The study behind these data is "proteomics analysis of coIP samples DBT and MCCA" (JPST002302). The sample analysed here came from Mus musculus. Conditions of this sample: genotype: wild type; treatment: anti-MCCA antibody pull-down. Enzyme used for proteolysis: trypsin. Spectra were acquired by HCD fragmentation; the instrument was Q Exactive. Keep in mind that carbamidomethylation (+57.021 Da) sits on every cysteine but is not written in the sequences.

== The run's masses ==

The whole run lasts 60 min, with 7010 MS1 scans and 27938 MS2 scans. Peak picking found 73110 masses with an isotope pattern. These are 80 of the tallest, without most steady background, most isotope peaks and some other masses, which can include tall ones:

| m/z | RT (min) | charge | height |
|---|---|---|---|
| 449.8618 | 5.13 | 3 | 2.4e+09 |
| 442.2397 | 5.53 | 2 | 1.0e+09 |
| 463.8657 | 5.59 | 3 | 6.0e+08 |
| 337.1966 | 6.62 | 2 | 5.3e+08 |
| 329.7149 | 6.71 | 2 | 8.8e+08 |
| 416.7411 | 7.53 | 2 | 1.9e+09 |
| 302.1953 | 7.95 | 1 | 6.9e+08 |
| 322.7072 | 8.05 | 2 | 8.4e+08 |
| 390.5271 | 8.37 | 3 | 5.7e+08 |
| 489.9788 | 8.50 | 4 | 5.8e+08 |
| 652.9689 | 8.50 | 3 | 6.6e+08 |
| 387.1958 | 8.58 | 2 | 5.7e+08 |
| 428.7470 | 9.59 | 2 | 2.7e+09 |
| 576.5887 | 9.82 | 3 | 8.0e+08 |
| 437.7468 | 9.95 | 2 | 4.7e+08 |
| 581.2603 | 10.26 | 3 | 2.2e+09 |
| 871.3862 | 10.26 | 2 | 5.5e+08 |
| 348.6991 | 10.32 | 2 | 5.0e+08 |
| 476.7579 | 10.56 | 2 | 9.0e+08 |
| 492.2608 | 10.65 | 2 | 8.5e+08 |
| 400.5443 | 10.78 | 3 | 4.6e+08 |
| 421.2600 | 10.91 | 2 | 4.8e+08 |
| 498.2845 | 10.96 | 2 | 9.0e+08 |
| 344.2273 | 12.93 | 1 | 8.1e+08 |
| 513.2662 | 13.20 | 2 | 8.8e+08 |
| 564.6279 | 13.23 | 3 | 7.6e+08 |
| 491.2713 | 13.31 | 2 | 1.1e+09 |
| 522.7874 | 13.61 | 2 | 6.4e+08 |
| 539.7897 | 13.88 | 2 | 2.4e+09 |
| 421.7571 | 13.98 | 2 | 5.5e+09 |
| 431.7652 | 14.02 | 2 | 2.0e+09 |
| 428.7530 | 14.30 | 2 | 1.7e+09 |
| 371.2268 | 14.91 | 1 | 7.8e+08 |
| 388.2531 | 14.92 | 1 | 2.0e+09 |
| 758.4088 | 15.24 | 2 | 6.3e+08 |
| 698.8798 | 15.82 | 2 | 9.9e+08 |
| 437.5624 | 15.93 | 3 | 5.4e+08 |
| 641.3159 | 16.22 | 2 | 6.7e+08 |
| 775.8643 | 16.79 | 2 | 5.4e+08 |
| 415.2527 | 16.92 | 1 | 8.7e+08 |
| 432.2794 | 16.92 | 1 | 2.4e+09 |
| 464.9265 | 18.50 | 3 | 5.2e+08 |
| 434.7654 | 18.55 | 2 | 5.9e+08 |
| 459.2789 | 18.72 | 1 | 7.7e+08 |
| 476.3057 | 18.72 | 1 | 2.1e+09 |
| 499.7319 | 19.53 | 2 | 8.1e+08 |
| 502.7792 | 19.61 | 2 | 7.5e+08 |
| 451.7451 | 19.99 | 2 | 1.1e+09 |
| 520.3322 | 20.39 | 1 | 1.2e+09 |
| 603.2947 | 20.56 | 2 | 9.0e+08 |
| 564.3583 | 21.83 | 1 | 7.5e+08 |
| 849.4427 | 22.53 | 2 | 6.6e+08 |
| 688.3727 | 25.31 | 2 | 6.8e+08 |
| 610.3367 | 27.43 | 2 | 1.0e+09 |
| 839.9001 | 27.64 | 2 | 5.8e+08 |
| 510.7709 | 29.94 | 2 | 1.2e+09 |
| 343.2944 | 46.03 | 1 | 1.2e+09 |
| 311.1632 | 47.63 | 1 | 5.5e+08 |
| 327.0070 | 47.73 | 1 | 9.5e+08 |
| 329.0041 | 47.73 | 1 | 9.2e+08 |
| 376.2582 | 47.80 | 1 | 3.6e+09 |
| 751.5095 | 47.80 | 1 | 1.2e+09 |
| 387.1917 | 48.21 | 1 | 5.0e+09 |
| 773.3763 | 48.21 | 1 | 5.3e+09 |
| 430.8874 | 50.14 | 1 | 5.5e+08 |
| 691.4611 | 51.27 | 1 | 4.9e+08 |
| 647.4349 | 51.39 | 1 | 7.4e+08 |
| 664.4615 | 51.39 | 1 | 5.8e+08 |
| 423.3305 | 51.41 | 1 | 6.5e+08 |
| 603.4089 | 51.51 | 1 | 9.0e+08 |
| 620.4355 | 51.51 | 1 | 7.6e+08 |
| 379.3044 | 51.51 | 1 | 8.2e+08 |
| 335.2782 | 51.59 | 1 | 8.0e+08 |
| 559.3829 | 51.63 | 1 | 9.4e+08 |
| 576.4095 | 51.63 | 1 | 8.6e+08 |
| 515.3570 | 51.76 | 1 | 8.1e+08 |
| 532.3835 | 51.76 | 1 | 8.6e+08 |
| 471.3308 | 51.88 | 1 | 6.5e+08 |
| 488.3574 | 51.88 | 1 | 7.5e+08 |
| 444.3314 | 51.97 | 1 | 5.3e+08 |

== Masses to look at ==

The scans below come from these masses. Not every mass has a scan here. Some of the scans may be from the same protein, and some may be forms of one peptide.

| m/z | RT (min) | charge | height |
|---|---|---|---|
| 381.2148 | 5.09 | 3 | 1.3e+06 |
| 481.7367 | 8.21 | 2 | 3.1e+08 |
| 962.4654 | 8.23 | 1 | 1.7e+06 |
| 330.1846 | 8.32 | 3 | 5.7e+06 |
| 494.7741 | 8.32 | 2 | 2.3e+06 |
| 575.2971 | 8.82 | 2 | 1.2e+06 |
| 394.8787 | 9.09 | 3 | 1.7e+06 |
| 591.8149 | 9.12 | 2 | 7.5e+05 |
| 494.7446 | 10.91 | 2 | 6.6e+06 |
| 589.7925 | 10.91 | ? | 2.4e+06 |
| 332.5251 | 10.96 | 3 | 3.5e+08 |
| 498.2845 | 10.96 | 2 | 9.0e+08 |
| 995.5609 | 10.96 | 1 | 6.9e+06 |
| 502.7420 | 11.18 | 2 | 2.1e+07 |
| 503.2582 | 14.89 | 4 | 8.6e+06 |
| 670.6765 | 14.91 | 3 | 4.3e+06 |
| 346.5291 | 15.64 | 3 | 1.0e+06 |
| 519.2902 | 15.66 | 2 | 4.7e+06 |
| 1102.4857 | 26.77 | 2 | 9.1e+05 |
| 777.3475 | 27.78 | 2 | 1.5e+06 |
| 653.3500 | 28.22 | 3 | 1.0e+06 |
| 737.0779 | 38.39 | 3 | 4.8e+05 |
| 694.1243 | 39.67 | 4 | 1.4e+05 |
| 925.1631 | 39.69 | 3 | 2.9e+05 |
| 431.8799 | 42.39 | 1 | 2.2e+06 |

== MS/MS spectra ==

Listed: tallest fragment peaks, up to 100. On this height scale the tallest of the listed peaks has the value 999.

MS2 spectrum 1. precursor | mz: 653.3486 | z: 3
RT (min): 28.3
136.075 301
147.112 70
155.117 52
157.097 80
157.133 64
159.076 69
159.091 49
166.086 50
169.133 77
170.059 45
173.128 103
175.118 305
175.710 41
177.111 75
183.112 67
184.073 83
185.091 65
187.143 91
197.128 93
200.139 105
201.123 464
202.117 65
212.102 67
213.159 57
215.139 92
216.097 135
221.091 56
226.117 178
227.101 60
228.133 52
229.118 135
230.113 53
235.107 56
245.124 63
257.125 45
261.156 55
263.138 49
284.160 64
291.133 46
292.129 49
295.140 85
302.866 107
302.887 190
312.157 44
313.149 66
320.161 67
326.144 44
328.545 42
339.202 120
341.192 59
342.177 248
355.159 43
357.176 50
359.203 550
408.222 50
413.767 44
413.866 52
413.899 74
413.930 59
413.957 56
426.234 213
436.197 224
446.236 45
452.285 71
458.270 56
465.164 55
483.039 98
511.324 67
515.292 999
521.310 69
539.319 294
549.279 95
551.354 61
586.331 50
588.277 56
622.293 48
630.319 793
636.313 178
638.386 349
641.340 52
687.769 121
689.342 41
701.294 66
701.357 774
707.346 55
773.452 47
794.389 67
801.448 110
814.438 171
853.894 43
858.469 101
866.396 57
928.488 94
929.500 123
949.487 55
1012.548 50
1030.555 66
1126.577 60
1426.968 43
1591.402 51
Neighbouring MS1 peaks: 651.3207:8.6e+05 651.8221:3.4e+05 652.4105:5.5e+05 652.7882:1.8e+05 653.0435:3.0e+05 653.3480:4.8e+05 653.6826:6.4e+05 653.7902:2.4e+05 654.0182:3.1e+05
Shortlist:
1) SPQLLVYGATNLADGVPSR | 0.75
Peak labels: 136.075 (immonium Y), 157.097 (a2+), 169.133 (int(VP-CO)), 175.118 (y1+), 185.091 (b2+), 197.128 (int(VP)), 200.139 (int(NL-CO)), 212.102 (int(GAT-H2O)), 213.159 (int(LV)), 216.097 (int(TN)), 221.091 (int(YG)), 226.117 (int(PQ)), 228.133 (int(NL)), 230.113 (int(GAT)), 245.124 (y2-NH3+), 263.138 (int(VY)), 284.160 (int(VPS)), 292.129 (int(YGA)), 295.140 (b3-H2O+), 313.149 (b3+), 320.161 (int(VYG)), 339.202 (int(PQL)), 341.192 (y3-H2O+), 342.177 (y3-NH3+), 357.176 (int(LADG)), 359.203 (y3+), 408.222 (b4-H2O+), 426.234 (b4+), 452.285 (int(PQLL)), 458.270 (y4+), 511.324 (a5+), 515.292 (y5+), 521.310 (b5-H2O+), 539.319 (b5+), 551.354 (int(PQLLV)), 630.319 (y6+), 638.386 (b6+), 701.357 (y7+), 773.452 (a7+), 801.448 (b7+), 814.438 (y8+), 858.469 (b8+), 928.488 (y9+), 929.500 (b9+), 1012.548 (b10-H2O+), 1030.555 (b10+), 1126.577 (b11-H2O+)

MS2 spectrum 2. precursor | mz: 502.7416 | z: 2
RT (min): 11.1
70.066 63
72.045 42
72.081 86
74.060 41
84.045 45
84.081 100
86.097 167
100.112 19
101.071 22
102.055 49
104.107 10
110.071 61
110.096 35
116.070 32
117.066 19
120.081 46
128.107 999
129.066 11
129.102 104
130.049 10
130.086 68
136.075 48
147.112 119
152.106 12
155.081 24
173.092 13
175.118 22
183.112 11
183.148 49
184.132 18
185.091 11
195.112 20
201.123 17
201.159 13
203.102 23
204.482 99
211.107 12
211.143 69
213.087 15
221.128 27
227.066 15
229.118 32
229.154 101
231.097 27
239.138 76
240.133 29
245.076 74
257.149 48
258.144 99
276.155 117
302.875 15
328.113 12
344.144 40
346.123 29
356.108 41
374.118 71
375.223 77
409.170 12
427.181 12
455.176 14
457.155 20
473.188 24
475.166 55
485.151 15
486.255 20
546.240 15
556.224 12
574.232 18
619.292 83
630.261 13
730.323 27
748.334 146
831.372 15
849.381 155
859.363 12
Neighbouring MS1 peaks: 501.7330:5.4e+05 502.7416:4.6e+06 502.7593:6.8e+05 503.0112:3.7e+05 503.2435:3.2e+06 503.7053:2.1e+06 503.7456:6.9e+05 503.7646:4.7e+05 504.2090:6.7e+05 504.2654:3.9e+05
Shortlist:
1) (ac)-LTEDEVEK | 0.85
Peak labels: 72.081 (immonium V), 74.060 (immonium T), 84.045 (immonium E-H2O), 84.081 (immonium K-NH3), 86.097 (immonium L/I), 102.055 (immonium E), 128.107 (a1+), 129.102 (y1-H2O+), 130.086 (y1-NH3+), 147.112 (y1+), 201.123 (int(EV-CO)), 203.102 (int(TE-CO)), 211.107 (int(EV-H2O)), 213.087 (int(TE-H2O)), 227.066 (int(ED-H2O)), 229.118 (int(EV)), 229.154 (a2+), 231.097 (int(TE)), 239.138 (b2-H2O+), 245.076 (int(ED)), 257.149 (b2+), 258.144 (y2-H2O+), 276.155 (y2+), 328.113 (int(TED-H2O)), 344.144 (int(DEV)), 346.123 (int(TED)), 356.108 (int(EDE-H2O)), 374.118 (int(EDE)), 375.223 (y3+), 473.188 (int(EDEV)), 475.166 (int(TEDE)), 486.255 (y4-H2O+), 619.292 (y5+), 630.261 (b5+), 730.323 (y6-H2O+), 748.334 (y6+), 831.372 (y7-H2O+), 849.381 (y7+)

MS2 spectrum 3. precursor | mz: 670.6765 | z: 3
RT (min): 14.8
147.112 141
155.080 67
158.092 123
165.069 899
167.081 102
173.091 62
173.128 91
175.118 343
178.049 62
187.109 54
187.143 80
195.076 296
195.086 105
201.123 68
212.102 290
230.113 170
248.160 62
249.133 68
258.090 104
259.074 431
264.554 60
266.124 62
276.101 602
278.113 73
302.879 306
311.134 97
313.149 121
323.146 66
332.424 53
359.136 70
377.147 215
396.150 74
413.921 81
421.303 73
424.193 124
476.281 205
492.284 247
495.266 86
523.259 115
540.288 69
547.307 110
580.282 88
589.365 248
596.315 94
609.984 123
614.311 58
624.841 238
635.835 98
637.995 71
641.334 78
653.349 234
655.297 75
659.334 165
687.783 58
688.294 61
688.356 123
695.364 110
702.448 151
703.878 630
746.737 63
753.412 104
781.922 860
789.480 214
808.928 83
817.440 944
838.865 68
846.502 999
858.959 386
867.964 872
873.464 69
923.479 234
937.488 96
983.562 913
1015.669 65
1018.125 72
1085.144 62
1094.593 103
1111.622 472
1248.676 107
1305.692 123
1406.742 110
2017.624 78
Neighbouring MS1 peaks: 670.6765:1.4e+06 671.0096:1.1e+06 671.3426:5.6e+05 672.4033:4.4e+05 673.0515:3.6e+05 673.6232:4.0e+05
Shortlist:
1) M(ox)QTAGVTGHQHGSILSTLR | 0.99
Peak labels: 155.080 (int(TA-H2O)), 158.092 (y1-NH3+), 173.091 (int(TA)), 173.128 (int(VT-CO)), 175.118 (y1+), 195.086 (int(GH)), 201.123 (int(VT)), 212.102 (b2-CH4SO+), 230.113 (int(QT)), 258.090 (b2-H2O+), 259.074 (b2-NH3+), 266.124 (int(HQ)), 276.101 (b2+), 313.149 (b3-CH4SO+), 323.146 (int(GHQ)), 359.136 (b3-H2O+), 377.147 (b3+), 424.193 (int(TGHQ)), 476.281 (y4+), 492.284 (y9++), 547.307 (y10-H2O++), 589.365 (y5+), 624.841 (y11++), 653.349 (y12++), 688.294 (b7-NH3+), 695.364 (y13-NH3++), 702.448 (y6+), 703.878 (y13++), 753.412 (y14++), 781.922 (y15++), 789.480 (y7+), 808.928 (y16-NH3++), 817.440 (y16++), 846.502 (y8+), 858.959 (y17-H2O++), 867.964 (y17++), 923.479 (y18-NH3++), 983.562 (y9+), 1094.593 (y10-NH3+), 1111.622 (y10+), 1248.676 (y11+), 1305.692 (y12+), 1406.742 (y13+)

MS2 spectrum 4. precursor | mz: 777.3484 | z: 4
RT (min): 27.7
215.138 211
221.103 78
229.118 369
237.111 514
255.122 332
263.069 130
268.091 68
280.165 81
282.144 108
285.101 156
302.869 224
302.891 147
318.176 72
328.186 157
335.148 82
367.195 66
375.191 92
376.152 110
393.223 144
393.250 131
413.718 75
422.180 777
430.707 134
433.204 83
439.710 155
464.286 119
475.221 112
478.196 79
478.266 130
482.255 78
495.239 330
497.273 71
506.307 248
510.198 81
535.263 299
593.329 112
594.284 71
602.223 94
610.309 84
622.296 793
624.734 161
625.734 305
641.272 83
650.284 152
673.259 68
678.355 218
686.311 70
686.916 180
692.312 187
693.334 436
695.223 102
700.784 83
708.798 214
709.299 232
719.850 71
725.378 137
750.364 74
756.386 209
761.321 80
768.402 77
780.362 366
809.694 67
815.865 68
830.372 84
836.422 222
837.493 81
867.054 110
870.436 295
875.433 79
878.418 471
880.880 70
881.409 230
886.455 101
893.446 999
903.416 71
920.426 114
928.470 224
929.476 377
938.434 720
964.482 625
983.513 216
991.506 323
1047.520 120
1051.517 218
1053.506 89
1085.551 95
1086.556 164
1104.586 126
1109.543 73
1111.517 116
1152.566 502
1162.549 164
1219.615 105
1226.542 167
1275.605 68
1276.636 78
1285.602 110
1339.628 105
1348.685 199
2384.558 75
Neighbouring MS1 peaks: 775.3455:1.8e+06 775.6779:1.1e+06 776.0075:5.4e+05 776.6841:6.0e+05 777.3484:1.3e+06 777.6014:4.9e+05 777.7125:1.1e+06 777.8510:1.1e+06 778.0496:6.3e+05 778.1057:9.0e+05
Shortlist:
1) LTEDEVEKLM(ox)AGQEDSN(deam)GCINYEAFVK | 0.85
Peak labels: 215.138 (b2+), 393.250 (y3+), 464.286 (y4+), 593.329 (y5+), 594.284 (b10-NH3++), 756.386 (y6+), 870.436 (y7+), 983.513 (y8+), 1275.605 (b11+)

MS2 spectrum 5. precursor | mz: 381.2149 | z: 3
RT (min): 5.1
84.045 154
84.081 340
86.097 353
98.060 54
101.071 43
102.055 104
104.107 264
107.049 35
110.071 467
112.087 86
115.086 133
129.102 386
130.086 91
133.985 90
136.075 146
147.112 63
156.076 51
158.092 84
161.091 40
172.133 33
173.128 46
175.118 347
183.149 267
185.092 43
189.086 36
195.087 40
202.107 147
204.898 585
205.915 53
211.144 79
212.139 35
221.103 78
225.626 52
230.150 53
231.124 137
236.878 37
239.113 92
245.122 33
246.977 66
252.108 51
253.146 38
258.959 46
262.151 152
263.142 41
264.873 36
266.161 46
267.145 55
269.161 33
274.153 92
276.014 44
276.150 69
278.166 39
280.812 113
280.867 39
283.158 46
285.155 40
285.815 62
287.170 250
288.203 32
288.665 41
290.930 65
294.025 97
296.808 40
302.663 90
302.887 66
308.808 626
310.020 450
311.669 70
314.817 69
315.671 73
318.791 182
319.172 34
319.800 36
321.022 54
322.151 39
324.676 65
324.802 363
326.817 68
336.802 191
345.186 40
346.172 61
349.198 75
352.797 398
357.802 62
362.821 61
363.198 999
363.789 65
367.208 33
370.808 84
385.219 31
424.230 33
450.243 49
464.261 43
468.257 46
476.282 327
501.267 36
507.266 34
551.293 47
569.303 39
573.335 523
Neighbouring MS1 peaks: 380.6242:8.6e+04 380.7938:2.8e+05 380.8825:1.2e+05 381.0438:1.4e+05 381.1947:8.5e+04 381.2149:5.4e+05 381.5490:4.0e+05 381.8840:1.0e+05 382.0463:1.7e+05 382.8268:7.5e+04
Shortlist:
1) TKHTTPITSR | 0.99
Peak labels: 84.081 (immonium K-NH3), 86.097 (immonium L/I), 110.071 (immonium H), 112.087 (immonium R-NH3), 158.092 (y1-NH3+), 175.118 (y1+), 212.139 (b2-H2O+), 225.626 (b4-H2O++), 230.150 (b2+), 245.122 (y2-NH3+), 262.151 (y2+), 276.150 (b5-H2O++), 278.166 (y5-H2O++), 285.155 (b5++), 287.170 (y5++), 324.676 (b6-H2O++), 345.186 (y3-H2O+), 346.172 (y3-NH3+), 349.198 (b3-H2O+), 363.198 (y3+), 367.208 (b3+), 450.243 (b4-H2O+), 468.257 (b4+), 476.282 (y4+), 551.293 (b5-H2O+), 569.303 (b5+), 573.335 (y5+)

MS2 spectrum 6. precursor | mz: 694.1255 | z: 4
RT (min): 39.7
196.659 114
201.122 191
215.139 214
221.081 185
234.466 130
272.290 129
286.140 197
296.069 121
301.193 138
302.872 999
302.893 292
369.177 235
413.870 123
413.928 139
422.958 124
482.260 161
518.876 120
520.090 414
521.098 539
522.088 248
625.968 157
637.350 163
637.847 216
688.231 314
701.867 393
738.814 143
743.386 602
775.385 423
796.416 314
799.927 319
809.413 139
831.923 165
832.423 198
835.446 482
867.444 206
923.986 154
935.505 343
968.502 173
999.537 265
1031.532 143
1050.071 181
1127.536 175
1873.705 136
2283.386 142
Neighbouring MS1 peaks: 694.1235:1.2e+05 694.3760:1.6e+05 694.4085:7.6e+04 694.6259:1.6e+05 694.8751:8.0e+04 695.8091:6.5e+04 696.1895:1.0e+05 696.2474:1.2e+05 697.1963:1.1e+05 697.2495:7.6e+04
Shortlist:
1) IDGITIVQSLAIM(ox)EYLEETRPIPR | 0.90
Peak labels: 201.122 (a2+), 286.140 (b3+), 482.260 (b5-H2O+), 637.350 (y10++), 637.847 (y10++ isotope), 701.867 (y11++), 743.386 (y12-CH4SO++), 775.385 (y12++), 799.927 (y13-CH4SO++), 831.923 (y13++), 832.423 (y13++ isotope), 835.446 (y14-CH4SO++), 867.444 (y14++), 923.986 (y15++), 999.537 (y17-CH4SO++), 1031.532 (y17++)

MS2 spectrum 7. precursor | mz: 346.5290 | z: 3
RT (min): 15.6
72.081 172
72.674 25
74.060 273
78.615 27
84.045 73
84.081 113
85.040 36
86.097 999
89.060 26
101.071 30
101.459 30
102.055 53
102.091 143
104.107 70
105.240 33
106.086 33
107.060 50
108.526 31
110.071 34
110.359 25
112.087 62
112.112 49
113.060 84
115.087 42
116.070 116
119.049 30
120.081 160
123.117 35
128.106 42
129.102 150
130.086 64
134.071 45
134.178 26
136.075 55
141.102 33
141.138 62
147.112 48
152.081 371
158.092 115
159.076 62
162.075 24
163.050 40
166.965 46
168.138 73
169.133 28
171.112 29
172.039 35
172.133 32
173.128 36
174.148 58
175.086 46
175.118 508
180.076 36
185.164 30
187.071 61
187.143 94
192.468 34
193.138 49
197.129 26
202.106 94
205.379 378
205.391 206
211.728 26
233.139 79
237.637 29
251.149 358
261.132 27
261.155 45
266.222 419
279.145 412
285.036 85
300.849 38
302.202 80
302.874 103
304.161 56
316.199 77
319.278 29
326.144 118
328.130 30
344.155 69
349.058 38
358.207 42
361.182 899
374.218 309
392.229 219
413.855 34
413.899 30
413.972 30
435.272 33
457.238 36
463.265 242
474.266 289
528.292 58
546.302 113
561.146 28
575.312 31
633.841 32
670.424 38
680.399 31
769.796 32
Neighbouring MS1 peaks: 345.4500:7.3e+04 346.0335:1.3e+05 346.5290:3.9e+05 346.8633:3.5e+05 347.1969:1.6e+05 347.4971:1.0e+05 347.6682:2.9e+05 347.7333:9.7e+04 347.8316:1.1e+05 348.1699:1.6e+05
Shortlist:
1) (ac)-HVLATLGER | 0.80
Peak labels: 72.081 (immonium V), 74.060 (immonium T), 84.045 (immonium E-H2O), 86.097 (immonium L/I), 102.055 (immonium E), 110.071 (immonium H), 112.087 (immonium R-NH3), 152.081 (a1+), 158.092 (y1-NH3+), 159.076 (int(GE-CO)), 171.112 (int(LG)), 175.118 (y1+), 180.076 (b1+), 187.071 (int(GE)), 237.637 (y4++), 251.149 (a2+), 261.132 (b2-H2O+), 279.145 (b2+), 304.161 (y2+), 344.155 (y3-NH3+), 361.182 (y3+), 374.218 (b3-H2O+), 392.229 (b3+), 435.272 (a4+), 457.238 (y4-NH3+), 463.265 (b4+), 474.266 (y4+), 546.302 (b5-H2O+), 575.312 (y5+)

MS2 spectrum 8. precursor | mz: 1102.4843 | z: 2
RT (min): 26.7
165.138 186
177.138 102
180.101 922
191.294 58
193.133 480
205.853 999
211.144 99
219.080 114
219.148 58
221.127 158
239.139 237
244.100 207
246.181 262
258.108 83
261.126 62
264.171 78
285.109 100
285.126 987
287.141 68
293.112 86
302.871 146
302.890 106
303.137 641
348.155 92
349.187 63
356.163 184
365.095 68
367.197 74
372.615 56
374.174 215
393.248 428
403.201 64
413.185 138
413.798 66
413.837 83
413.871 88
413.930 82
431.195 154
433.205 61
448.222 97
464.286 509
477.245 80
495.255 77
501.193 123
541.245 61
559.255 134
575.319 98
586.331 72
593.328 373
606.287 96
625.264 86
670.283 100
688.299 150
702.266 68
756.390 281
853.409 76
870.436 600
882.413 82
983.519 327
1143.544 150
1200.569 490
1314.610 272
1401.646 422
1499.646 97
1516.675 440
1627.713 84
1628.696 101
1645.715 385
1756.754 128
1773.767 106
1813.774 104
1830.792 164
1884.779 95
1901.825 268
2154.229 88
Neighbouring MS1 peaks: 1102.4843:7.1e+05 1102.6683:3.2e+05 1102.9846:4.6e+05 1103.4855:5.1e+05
Shortlist:
1) (ac)-LM(ox)AGQEDSNGCINYEAFVK | 0.40
Peak labels: 219.080 (int(M(ox)A)), 239.139 (b2-CH4SO+), 246.181 (y2+), 258.108 (int(QE)), 285.126 (b2-H2O+), 293.112 (int(YE)), 303.137 (b2+), 348.155 (int(EAF)), 356.163 (b3-H2O+), 367.197 (b4-CH4SO+), 374.174 (b3+), 393.248 (y3+), 403.201 (a4+), 413.185 (b4-H2O+), 431.195 (b4+), 464.286 (y4+), 495.255 (b5-CH4SO+), 541.245 (b5-H2O+), 559.255 (b5+), 575.319 (y5-H2O+), 593.328 (y5+), 670.283 (b6-H2O+), 688.299 (b6+), 756.390 (y6+), 853.409 (y7-NH3+), 870.436 (y7+), 983.519 (y8+), 1143.544 (y9+), 1200.569 (y10+), 1314.610 (y11+), 1401.646 (y12+), 1499.646 (y13-NH3+), 1516.675 (y13+), 1627.713 (y14-H2O+), 1628.696 (y14-NH3+), 1645.715 (y14+), 1756.754 (y15-NH3+), 1773.767 (y15+), 1813.774 (y16-NH3+), 1830.792 (y16+), 1901.825 (y17+)

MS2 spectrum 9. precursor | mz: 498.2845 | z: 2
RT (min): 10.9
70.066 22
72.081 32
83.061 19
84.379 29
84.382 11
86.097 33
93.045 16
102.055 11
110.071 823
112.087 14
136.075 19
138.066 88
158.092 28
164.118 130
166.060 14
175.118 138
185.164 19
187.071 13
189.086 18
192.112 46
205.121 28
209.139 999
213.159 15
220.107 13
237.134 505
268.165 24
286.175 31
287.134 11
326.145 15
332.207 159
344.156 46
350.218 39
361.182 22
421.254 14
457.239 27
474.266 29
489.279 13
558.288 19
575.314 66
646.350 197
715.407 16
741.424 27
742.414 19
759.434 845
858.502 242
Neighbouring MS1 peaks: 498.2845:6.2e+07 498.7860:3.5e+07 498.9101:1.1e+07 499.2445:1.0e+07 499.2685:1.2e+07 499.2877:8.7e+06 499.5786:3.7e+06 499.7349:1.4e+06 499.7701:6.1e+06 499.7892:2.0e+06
Shortlist:
1) HVLATLGER | 0.99
Peak labels: 72.081 (immonium V), 86.097 (immonium L/I), 102.055 (immonium E), 110.071 (immonium H), 112.087 (immonium R-NH3), 158.092 (y1-NH3+), 175.118 (y1+), 185.164 (int(VL-CO)), 187.071 (int(GE)), 209.139 (a2+), 213.159 (int(VL)), 237.134 (b2+), 268.165 (int(LAT-H2O)), 286.175 (int(LAT)), 287.134 (y2-NH3+), 332.207 (b3-H2O+), 344.156 (y3-NH3+), 350.218 (b3+), 361.182 (y3+), 421.254 (b4+), 457.239 (y4-NH3+), 474.266 (y4+), 489.279 (precursor-H2O++), 558.288 (y5-NH3+), 575.314 (y5+), 646.350 (y6+), 741.424 (y7-H2O+), 742.414 (y7-NH3+), 759.434 (y7+), 858.502 (y8+)

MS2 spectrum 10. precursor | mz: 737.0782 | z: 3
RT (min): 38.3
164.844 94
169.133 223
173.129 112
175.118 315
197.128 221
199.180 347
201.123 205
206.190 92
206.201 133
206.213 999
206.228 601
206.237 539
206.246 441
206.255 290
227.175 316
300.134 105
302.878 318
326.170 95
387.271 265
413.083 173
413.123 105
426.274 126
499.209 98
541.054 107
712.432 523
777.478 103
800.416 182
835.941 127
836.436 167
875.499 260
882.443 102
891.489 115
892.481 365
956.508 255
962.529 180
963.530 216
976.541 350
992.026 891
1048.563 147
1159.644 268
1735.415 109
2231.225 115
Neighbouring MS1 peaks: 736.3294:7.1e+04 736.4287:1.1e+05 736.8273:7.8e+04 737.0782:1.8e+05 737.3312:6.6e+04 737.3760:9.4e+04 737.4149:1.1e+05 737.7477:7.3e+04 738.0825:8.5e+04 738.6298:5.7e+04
Shortlist: unassigned

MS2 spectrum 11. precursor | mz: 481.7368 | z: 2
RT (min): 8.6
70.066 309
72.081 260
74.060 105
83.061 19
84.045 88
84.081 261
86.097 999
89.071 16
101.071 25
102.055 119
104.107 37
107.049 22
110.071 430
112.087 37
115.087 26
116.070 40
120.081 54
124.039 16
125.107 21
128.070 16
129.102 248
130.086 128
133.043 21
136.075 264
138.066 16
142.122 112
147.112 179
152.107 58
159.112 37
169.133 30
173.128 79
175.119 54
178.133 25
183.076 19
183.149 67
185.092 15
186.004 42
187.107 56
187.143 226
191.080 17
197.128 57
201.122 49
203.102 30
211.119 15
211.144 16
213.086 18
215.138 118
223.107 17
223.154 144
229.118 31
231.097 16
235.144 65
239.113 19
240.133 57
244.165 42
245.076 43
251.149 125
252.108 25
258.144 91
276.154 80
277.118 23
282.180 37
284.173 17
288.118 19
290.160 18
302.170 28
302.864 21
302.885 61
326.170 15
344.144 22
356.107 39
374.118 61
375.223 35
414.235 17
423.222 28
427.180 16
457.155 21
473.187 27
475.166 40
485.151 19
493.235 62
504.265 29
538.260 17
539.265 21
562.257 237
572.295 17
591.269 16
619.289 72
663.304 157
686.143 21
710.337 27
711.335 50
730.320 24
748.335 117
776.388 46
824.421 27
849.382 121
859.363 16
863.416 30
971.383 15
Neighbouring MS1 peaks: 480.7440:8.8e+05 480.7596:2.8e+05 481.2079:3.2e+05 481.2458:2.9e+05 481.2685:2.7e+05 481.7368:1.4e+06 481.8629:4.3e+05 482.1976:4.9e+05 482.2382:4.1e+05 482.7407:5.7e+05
Compared with scan 2, the neutral mass is about 42.01 Da lighter. The peaks in common include that scan's y1+, y2+, y3+, y5+, y6+ and y7+. Moved by the same mass: scan 2's b2+ to 215.138.
Shortlist:
1) LTEDEVEK | 0.99
Peak labels: 72.081 (immonium V), 74.060 (immonium T), 84.045 (immonium E-H2O), 84.081 (immonium K-NH3), 86.097 (immonium L/I), 102.055 (immonium E), 129.102 (y1-H2O+), 130.086 (y1-NH3+), 147.112 (y1+), 187.143 (a2+), 197.128 (b2-H2O+), 215.138 (b2+), 258.144 (y2-H2O+), 276.154 (y2+), 326.170 (b3-H2O+), 344.144 (int(DEV)), 356.107 (int(EDE-H2O)), 374.118 (int(EDE)), 375.223 (y3+), 473.187 (int(EDEV)), 475.166 (int(TEDE)), 504.265 (y4+), 619.289 (y5+), 730.320 (y6-H2O+), 748.335 (y6+), 849.382 (y7+)

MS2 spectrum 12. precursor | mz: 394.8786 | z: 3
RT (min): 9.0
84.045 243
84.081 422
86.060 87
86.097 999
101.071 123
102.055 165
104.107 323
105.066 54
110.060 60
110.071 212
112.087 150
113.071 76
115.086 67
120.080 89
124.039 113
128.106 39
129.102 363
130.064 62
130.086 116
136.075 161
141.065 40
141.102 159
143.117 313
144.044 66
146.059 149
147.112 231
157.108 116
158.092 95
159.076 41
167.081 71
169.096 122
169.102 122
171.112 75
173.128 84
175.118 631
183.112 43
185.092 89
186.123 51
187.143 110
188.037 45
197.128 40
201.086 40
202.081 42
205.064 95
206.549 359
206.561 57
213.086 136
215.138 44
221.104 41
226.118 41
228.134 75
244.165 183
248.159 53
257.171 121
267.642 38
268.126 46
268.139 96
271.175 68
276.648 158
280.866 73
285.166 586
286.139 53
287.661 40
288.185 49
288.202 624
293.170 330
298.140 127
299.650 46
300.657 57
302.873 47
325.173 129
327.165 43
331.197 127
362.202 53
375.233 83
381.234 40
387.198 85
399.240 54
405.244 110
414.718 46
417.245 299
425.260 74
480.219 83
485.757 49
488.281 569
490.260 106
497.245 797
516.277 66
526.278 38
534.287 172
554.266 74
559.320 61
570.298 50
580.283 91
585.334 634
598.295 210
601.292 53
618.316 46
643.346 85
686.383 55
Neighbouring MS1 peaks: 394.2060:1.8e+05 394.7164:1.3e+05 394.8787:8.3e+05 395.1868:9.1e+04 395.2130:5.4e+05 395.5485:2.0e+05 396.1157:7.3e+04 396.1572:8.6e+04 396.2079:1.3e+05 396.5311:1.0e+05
Shortlist:
1) RQPDTPAELR | 0.99
Peak labels: 84.045 (immonium E-H2O), 86.097 (immonium L/I), 101.071 (immonium Q), 102.055 (immonium E), 112.087 (immonium R-NH3), 141.102 (int(PA-CO)), 157.108 (y1-H2O+), 158.092 (y1-NH3+), 169.096 (int(PA)), 175.118 (y1+), 185.092 (int(PD-CO)), 201.086 (int(AE)), 213.086 (int(PD)), 226.118 (int(QP)), 257.171 (a2+), 268.139 (b2-NH3+), 271.175 (y2-NH3+), 285.166 (b2+), 288.202 (y2+), 293.170 (y5++), 298.140 (int(PAE)), 299.650 (b5++), 417.245 (y3+), 480.219 (b4-NH3+), 488.281 (y4+), 497.245 (b4+), 570.298 (a5+), 580.283 (b5-H2O+), 585.334 (y5+), 598.295 (b5+), 686.383 (y6+)

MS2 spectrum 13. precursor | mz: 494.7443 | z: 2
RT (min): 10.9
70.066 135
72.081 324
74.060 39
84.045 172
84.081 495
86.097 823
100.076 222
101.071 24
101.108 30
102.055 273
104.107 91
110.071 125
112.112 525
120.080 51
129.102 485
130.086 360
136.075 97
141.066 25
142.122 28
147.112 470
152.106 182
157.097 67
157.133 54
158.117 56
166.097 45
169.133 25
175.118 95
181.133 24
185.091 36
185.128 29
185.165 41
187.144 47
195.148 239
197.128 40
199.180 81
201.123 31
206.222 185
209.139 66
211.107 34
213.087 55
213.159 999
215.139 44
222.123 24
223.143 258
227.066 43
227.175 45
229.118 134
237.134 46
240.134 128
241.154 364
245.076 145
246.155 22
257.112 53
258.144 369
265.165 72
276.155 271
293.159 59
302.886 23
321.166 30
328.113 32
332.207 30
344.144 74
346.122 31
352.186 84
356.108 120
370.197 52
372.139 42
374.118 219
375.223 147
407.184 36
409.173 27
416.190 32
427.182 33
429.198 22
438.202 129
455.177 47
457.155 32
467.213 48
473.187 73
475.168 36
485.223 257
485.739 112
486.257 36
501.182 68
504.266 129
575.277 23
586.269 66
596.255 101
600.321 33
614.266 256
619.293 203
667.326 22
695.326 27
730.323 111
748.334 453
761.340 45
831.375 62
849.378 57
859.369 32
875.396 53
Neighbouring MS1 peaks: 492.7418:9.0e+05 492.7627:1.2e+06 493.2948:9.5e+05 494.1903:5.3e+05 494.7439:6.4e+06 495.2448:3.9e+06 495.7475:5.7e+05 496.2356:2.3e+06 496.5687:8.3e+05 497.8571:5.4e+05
Relative to scan 11, this peptide measures about 26.01 Da heavier. Shared peaks include scan 11's y1+, y2+, y3+, y4+, y5+, y6+ and y7+. Moved by the same mass: that scan's b2+ to 241.154.
Shortlist:
1) (+26)-LTEDEVEK | 0.80
Peak labels: 72.081 (immonium V), 74.060 (immonium T), 84.045 (immonium E-H2O), 84.081 (immonium K-NH3), 86.097 (immonium L/I), 101.108 (immonium K), 102.055 (immonium E), 112.112 (a1+), 129.102 (y1-H2O+), 130.086 (y1-NH3+), 147.112 (y1+), 201.123 (int(EV-CO)), 211.107 (int(EV-H2O)), 213.159 (a2+), 223.143 (b2-H2O+), 227.066 (int(ED-H2O)), 229.118 (int(EV)), 241.154 (b2+), 245.076 (int(ED)), 258.144 (y2-H2O+), 276.155 (y2+), 328.113 (int(TED-H2O)), 344.144 (int(DEV)), 346.122 (int(TED)), 352.186 (b3-H2O+), 356.108 (int(EDE-H2O)), 370.197 (b3+), 374.118 (int(EDE)), 375.223 (y3+), 416.190 (y7-H2O++), 467.213 (b4-H2O+), 473.187 (int(EDEV)), 475.168 (int(TEDE)), 485.223 (b4+), 485.739 (precursor-H2O++), 486.257 (y4-H2O+), 504.266 (y4+), 586.269 (a5+), 596.255 (b5-H2O+), 614.266 (b5+), 619.293 (y5+), 695.326 (b6-H2O+), 730.323 (y6-H2O+), 748.334 (y6+), 831.375 (y7-H2O+), 849.378 (y7+)

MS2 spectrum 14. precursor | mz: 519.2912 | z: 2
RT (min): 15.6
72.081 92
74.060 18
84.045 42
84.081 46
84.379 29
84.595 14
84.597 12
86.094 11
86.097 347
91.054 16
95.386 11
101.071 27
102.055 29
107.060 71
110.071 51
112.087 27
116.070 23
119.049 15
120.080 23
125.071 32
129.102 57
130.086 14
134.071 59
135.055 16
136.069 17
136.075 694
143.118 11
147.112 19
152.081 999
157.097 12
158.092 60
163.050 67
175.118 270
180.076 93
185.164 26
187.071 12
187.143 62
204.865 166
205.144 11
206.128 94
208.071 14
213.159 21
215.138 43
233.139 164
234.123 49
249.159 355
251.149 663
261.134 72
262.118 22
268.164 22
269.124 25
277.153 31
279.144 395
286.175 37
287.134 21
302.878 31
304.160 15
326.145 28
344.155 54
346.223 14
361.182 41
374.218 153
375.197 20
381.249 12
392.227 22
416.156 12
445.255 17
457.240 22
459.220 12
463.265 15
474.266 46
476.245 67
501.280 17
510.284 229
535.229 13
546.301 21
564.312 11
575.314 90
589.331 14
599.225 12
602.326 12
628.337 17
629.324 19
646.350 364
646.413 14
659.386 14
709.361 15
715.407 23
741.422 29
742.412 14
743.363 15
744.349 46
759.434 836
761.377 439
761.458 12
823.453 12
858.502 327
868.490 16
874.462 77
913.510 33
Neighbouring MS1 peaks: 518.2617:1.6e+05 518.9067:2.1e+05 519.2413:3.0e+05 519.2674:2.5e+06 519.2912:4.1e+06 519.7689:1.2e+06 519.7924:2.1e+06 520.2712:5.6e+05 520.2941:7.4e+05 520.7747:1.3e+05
Compared with scan 9, the neutral mass is about 42.01 Da heavier. Shared peaks include scan 9's y1+, y3+, y4+, y5+, y6+, y7+ and y8+. Shifted by that mass: that scan's b2+ to 279.144, b3+ to 392.227, b4+ to 463.265.
Shortlist:
1) (ac)-HVLATLGER | 0.75
Peak labels: 72.081 (immonium V), 74.060 (immonium T), 84.045 (immonium E-H2O), 86.097 (immonium L/I), 102.055 (immonium E), 110.071 (immonium H), 112.087 (immonium R-NH3), 152.081 (a1+), 158.092 (y1-NH3+), 175.118 (y1+), 180.076 (b1+), 185.164 (int(VL-CO)), 187.071 (int(GE)), 187.143 (int(TL-CO)), 213.159 (int(VL)), 215.138 (int(TL)), 251.149 (a2+), 261.134 (b2-H2O+), 268.164 (int(LAT-H2O)), 279.144 (b2+), 286.175 (int(LAT)), 287.134 (y2-NH3+), 304.160 (y2+), 344.155 (y3-NH3+), 361.182 (y3+), 374.218 (b3-H2O+), 392.227 (b3+), 445.255 (b4-H2O+), 457.240 (y4-NH3+), 463.265 (b4+), 474.266 (y4+), 510.284 (precursor-H2O++), 546.301 (b5-H2O+), 564.312 (b5+), 575.314 (y5+), 628.337 (y6-H2O+), 629.324 (y6-NH3+), 646.350 (y6+), 659.386 (b6-H2O+), 741.422 (y7-H2O+), 742.412 (y7-NH3+), 759.434 (y7+), 858.502 (y8+)

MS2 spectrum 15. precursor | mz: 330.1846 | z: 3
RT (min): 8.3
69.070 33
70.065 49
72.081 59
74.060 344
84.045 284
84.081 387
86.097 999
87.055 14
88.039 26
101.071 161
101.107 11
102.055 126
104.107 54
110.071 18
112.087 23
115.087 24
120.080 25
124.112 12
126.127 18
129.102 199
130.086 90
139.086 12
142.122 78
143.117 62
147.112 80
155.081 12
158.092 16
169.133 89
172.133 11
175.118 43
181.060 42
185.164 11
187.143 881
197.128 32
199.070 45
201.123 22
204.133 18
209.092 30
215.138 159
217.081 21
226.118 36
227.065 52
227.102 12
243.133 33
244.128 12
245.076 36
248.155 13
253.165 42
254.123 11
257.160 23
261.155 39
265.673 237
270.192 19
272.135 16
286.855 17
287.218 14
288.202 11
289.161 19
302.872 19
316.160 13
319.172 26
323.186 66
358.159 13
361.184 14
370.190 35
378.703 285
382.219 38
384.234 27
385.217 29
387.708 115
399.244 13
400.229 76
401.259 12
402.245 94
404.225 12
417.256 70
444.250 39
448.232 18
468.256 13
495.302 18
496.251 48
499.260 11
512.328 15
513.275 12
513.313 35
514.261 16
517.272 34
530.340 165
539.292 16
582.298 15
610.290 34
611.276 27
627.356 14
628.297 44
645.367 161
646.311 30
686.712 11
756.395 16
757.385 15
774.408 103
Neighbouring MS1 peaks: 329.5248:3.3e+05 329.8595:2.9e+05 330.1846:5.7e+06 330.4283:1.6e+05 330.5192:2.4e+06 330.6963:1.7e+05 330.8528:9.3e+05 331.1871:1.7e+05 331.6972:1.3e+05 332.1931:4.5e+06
Shortlist:
1) TIEDLRNK | 0.99
Peak labels: 74.060 (y1++), 84.045 (immonium E-H2O), 84.081 (immonium K-NH3), 86.097 (immonium L/I), 87.055 (immonium N), 88.039 (immonium D), 101.107 (immonium K), 102.055 (immonium E), 112.087 (immonium R-NH3), 129.102 (y1-H2O+), 130.086 (y1-NH3+), 147.112 (y1+), 187.143 (a2+), 197.128 (b2-H2O+), 215.138 (b2+), 217.081 (int(ED-CO)), 227.065 (int(ED-H2O)), 243.133 (int(IE)), 244.128 (y2-NH3+), 245.076 (int(ED)), 257.160 (y4-NH3++), 261.155 (y2+), 265.673 (y4++), 270.192 (int(LR)), 323.186 (y5++), 358.159 (int(IED)), 378.703 (y6-H2O++), 384.234 (int(LRN)), 385.217 (int(DLR)), 387.708 (y6++), 399.244 (y3-H2O+), 400.229 (y3-NH3+), 417.256 (y3+), 444.250 (y7++), 499.260 (int(DLRN)), 512.328 (y4-H2O+), 513.313 (y4-NH3+), 514.261 (int(EDLR)), 530.340 (y4+), 627.356 (y5-H2O+), 645.367 (y5+), 756.395 (y6-H2O+), 757.385 (y6-NH3+), 774.408 (y6+)

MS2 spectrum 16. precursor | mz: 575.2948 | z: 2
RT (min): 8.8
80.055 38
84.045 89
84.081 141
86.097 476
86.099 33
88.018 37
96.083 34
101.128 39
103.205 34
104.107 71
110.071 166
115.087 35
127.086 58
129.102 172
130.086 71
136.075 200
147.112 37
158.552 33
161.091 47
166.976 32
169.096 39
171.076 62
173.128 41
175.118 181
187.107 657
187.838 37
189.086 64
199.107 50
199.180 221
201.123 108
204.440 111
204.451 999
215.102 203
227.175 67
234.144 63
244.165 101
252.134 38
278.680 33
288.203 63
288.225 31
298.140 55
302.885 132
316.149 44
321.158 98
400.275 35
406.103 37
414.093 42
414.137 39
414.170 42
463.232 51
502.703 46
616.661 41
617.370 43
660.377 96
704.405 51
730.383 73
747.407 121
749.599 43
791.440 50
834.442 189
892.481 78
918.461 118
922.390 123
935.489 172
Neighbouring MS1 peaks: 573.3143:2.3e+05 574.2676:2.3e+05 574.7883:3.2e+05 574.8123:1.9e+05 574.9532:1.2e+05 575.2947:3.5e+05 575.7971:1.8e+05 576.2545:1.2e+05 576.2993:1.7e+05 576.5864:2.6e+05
Shortlist:
1) DVTSSSRQ(deam)IR | 0.90
2) DVTSSSR(cit)QIR | 0.05
Too few site-determining ions to place the modification firmly.
Peak labels (top candidate): 86.097 (immonium L/I), 175.118 (y1+), 187.107 (a2+), 215.102 (b2+), 288.203 (y2+), 298.140 (b3-H2O+), 316.149 (b3+), 660.377 (y5+), 730.383 (y6-NH3+), 747.407 (y6+), 834.442 (y7+), 918.461 (y8-NH3+), 935.489 (y8+)

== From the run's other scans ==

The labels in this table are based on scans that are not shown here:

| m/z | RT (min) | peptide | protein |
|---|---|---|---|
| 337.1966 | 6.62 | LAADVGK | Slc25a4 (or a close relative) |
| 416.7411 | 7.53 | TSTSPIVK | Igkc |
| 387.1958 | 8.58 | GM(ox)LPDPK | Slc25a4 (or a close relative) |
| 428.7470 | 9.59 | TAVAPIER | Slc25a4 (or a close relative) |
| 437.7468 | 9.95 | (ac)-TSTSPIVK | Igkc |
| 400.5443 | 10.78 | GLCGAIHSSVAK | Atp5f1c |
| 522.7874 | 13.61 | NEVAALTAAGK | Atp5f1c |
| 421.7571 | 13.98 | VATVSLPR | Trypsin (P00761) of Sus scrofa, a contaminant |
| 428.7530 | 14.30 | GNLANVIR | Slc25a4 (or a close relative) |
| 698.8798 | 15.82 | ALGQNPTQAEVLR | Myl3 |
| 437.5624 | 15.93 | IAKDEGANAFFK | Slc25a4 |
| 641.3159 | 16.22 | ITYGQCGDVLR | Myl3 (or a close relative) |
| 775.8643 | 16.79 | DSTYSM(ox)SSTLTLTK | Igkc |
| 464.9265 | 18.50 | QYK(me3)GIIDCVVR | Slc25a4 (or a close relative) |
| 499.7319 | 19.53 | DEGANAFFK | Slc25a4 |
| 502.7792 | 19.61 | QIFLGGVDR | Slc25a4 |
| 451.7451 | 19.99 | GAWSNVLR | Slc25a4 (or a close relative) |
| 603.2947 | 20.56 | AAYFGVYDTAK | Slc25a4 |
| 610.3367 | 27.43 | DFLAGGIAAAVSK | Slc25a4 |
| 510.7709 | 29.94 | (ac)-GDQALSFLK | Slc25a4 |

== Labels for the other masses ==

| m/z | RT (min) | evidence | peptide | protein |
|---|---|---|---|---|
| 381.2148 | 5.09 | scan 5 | TKHTTPITSR | Nudt6 |
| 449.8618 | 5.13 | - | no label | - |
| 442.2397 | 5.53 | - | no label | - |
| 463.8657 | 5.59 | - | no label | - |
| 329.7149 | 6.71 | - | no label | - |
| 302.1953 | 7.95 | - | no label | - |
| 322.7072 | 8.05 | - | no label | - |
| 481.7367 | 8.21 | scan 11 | LTEDEVEK | Myl3 |
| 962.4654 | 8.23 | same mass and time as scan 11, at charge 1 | LTEDEVEK | Myl3 |
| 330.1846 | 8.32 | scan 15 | TIEDLRNK | KRT14 of Homo sapiens (or a close relative), a contaminant |
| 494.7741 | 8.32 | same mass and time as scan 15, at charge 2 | TIEDLRNK | KRT14 of Homo sapiens (or a close relative), a contaminant |
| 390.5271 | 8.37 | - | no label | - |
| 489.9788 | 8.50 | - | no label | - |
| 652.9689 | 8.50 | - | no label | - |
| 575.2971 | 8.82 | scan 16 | DVTSSSRQ(deam)IR (site uncertain) | KRT14 of Homo sapiens (or a close relative), a contaminant |
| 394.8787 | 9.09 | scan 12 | RQPDTPAELR | Gstz1 |
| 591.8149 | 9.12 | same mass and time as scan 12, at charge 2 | RQPDTPAELR | Gstz1 |
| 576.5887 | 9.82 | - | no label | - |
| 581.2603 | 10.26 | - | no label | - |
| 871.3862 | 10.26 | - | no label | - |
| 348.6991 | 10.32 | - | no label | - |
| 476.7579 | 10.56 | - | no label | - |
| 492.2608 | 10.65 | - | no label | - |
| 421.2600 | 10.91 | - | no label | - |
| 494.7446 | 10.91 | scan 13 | (+26)-LTEDEVEK (uncertain) | Myl3, if the peptide is right |
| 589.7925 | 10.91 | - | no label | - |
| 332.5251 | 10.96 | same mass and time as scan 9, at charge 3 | HVLATLGER | Myl3 |
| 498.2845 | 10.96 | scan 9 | HVLATLGER | Myl3 |
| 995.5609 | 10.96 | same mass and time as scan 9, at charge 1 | HVLATLGER | Myl3 |
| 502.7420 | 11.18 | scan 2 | (ac)-LTEDEVEK | Myl3 |
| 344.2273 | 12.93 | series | probably an ethoxylated polymer, in a series with steps of C2H4O | - |
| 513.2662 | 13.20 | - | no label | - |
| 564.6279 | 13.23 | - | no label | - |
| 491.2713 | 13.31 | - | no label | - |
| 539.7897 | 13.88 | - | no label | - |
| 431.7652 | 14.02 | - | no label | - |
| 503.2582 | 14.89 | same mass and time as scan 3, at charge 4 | M(ox)QTAGVTGHQHGSILSTLR | Slc25a42 |
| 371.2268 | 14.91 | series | probably an ethoxylated polymer, in a series with steps of C2H4O | - |
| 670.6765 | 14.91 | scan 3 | M(ox)QTAGVTGHQHGSILSTLR | Slc25a42 |
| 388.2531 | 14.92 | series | probably an ethoxylated polymer, in a series with steps of C2H4O | - |
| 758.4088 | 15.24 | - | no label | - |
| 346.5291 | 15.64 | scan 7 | (ac)-HVLATLGER (uncertain) | Myl3, if the peptide is right |
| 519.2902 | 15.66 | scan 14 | (ac)-HVLATLGER (uncertain) | Myl3, if the peptide is right |
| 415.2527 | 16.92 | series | probably an ethoxylated polymer, in a series with steps of C2H4O | - |
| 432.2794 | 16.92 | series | probably an ethoxylated polymer, in a series with steps of C2H4O | - |
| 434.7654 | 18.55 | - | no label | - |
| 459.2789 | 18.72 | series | probably an ethoxylated polymer, in a series with steps of C2H4O | - |
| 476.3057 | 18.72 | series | probably an ethoxylated polymer, in a series with steps of C2H4O | - |
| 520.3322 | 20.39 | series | probably an ethoxylated polymer, in a series with steps of C2H4O | - |
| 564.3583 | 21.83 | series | probably an ethoxylated polymer, in a series with steps of C2H4O | - |
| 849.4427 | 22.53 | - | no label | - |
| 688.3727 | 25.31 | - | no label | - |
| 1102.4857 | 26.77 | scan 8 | (ac)-LM(ox)AGQEDSNGCINYEAFVK (only a guess) | Myl3, if the peptide is right |
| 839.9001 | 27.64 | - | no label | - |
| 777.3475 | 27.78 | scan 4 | LTEDEVEKLM(ox)AGQEDSN(deam)GCINYEAFVK | Myl3 |
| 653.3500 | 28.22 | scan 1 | SPQLLVYGATNLADGVPSR (uncertain) | - |
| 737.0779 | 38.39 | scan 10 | no label | - |
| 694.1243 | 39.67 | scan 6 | IDGITIVQSLAIM(ox)EYLEETRPIPR | Gstz1 |
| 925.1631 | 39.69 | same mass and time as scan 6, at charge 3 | IDGITIVQSLAIM(ox)EYLEETRPIPR | Gstz1 |
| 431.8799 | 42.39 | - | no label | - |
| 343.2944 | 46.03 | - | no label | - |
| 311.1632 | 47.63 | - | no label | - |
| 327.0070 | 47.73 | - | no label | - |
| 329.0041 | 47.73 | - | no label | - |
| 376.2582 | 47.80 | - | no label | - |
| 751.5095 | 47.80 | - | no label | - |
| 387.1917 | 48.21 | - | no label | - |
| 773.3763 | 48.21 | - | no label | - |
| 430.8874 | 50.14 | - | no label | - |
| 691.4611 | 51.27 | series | probably an ethoxylated polymer, in a series with steps of C2H4O | - |
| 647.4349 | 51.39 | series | probably an ethoxylated polymer, in a series with steps of C2H4O | - |
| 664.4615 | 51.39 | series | probably an ethoxylated polymer, in a series with steps of C2H4O | - |
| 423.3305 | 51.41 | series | probably an ethoxylated polymer, in a series with steps of C2H4O | - |
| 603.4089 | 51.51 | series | probably an ethoxylated polymer, in a series with steps of C2H4O | - |
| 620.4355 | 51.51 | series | probably an ethoxylated polymer, in a series with steps of C2H4O | - |
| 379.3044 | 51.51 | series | probably an ethoxylated polymer, in a series with steps of C2H4O | - |
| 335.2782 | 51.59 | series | probably an ethoxylated polymer, in a series with steps of C2H4O | - |
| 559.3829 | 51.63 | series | probably an ethoxylated polymer, in a series with steps of C2H4O | - |
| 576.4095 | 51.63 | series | probably an ethoxylated polymer, in a series with steps of C2H4O | - |
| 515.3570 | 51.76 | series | probably an ethoxylated polymer, in a series with steps of C2H4O | - |
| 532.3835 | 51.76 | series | probably an ethoxylated polymer, in a series with steps of C2H4O | - |
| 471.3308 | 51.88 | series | probably an ethoxylated polymer, in a series with steps of C2H4O | - |
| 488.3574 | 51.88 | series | probably an ethoxylated polymer, in a series with steps of C2H4O | - |
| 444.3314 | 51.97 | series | probably an ethoxylated polymer, in a series with steps of C2H4O | - |

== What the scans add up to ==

- Scans 2, 4, 9 and 11: 3 peptides of Myosin light chain 3 (Myl3, P09542). These scans cover residues 164-199 of its 204 residues. Scans 7, 8, 13 and 14 may belong here too.
- Scans 6 and 12: 2 peptides of Maleylacetoacetate isomerase (Gstz1, Q9WVL0). These scans cover residues 64-87 and 206-215 of its 216 residues.
- Scans 15 and 16: 2 peptides of Keratin, type I cytoskeletal 14 (KRT14, P02533, Homo sapiens), a common contaminant. These scans cover residues 168-175 and 440-449 of its 472 residues.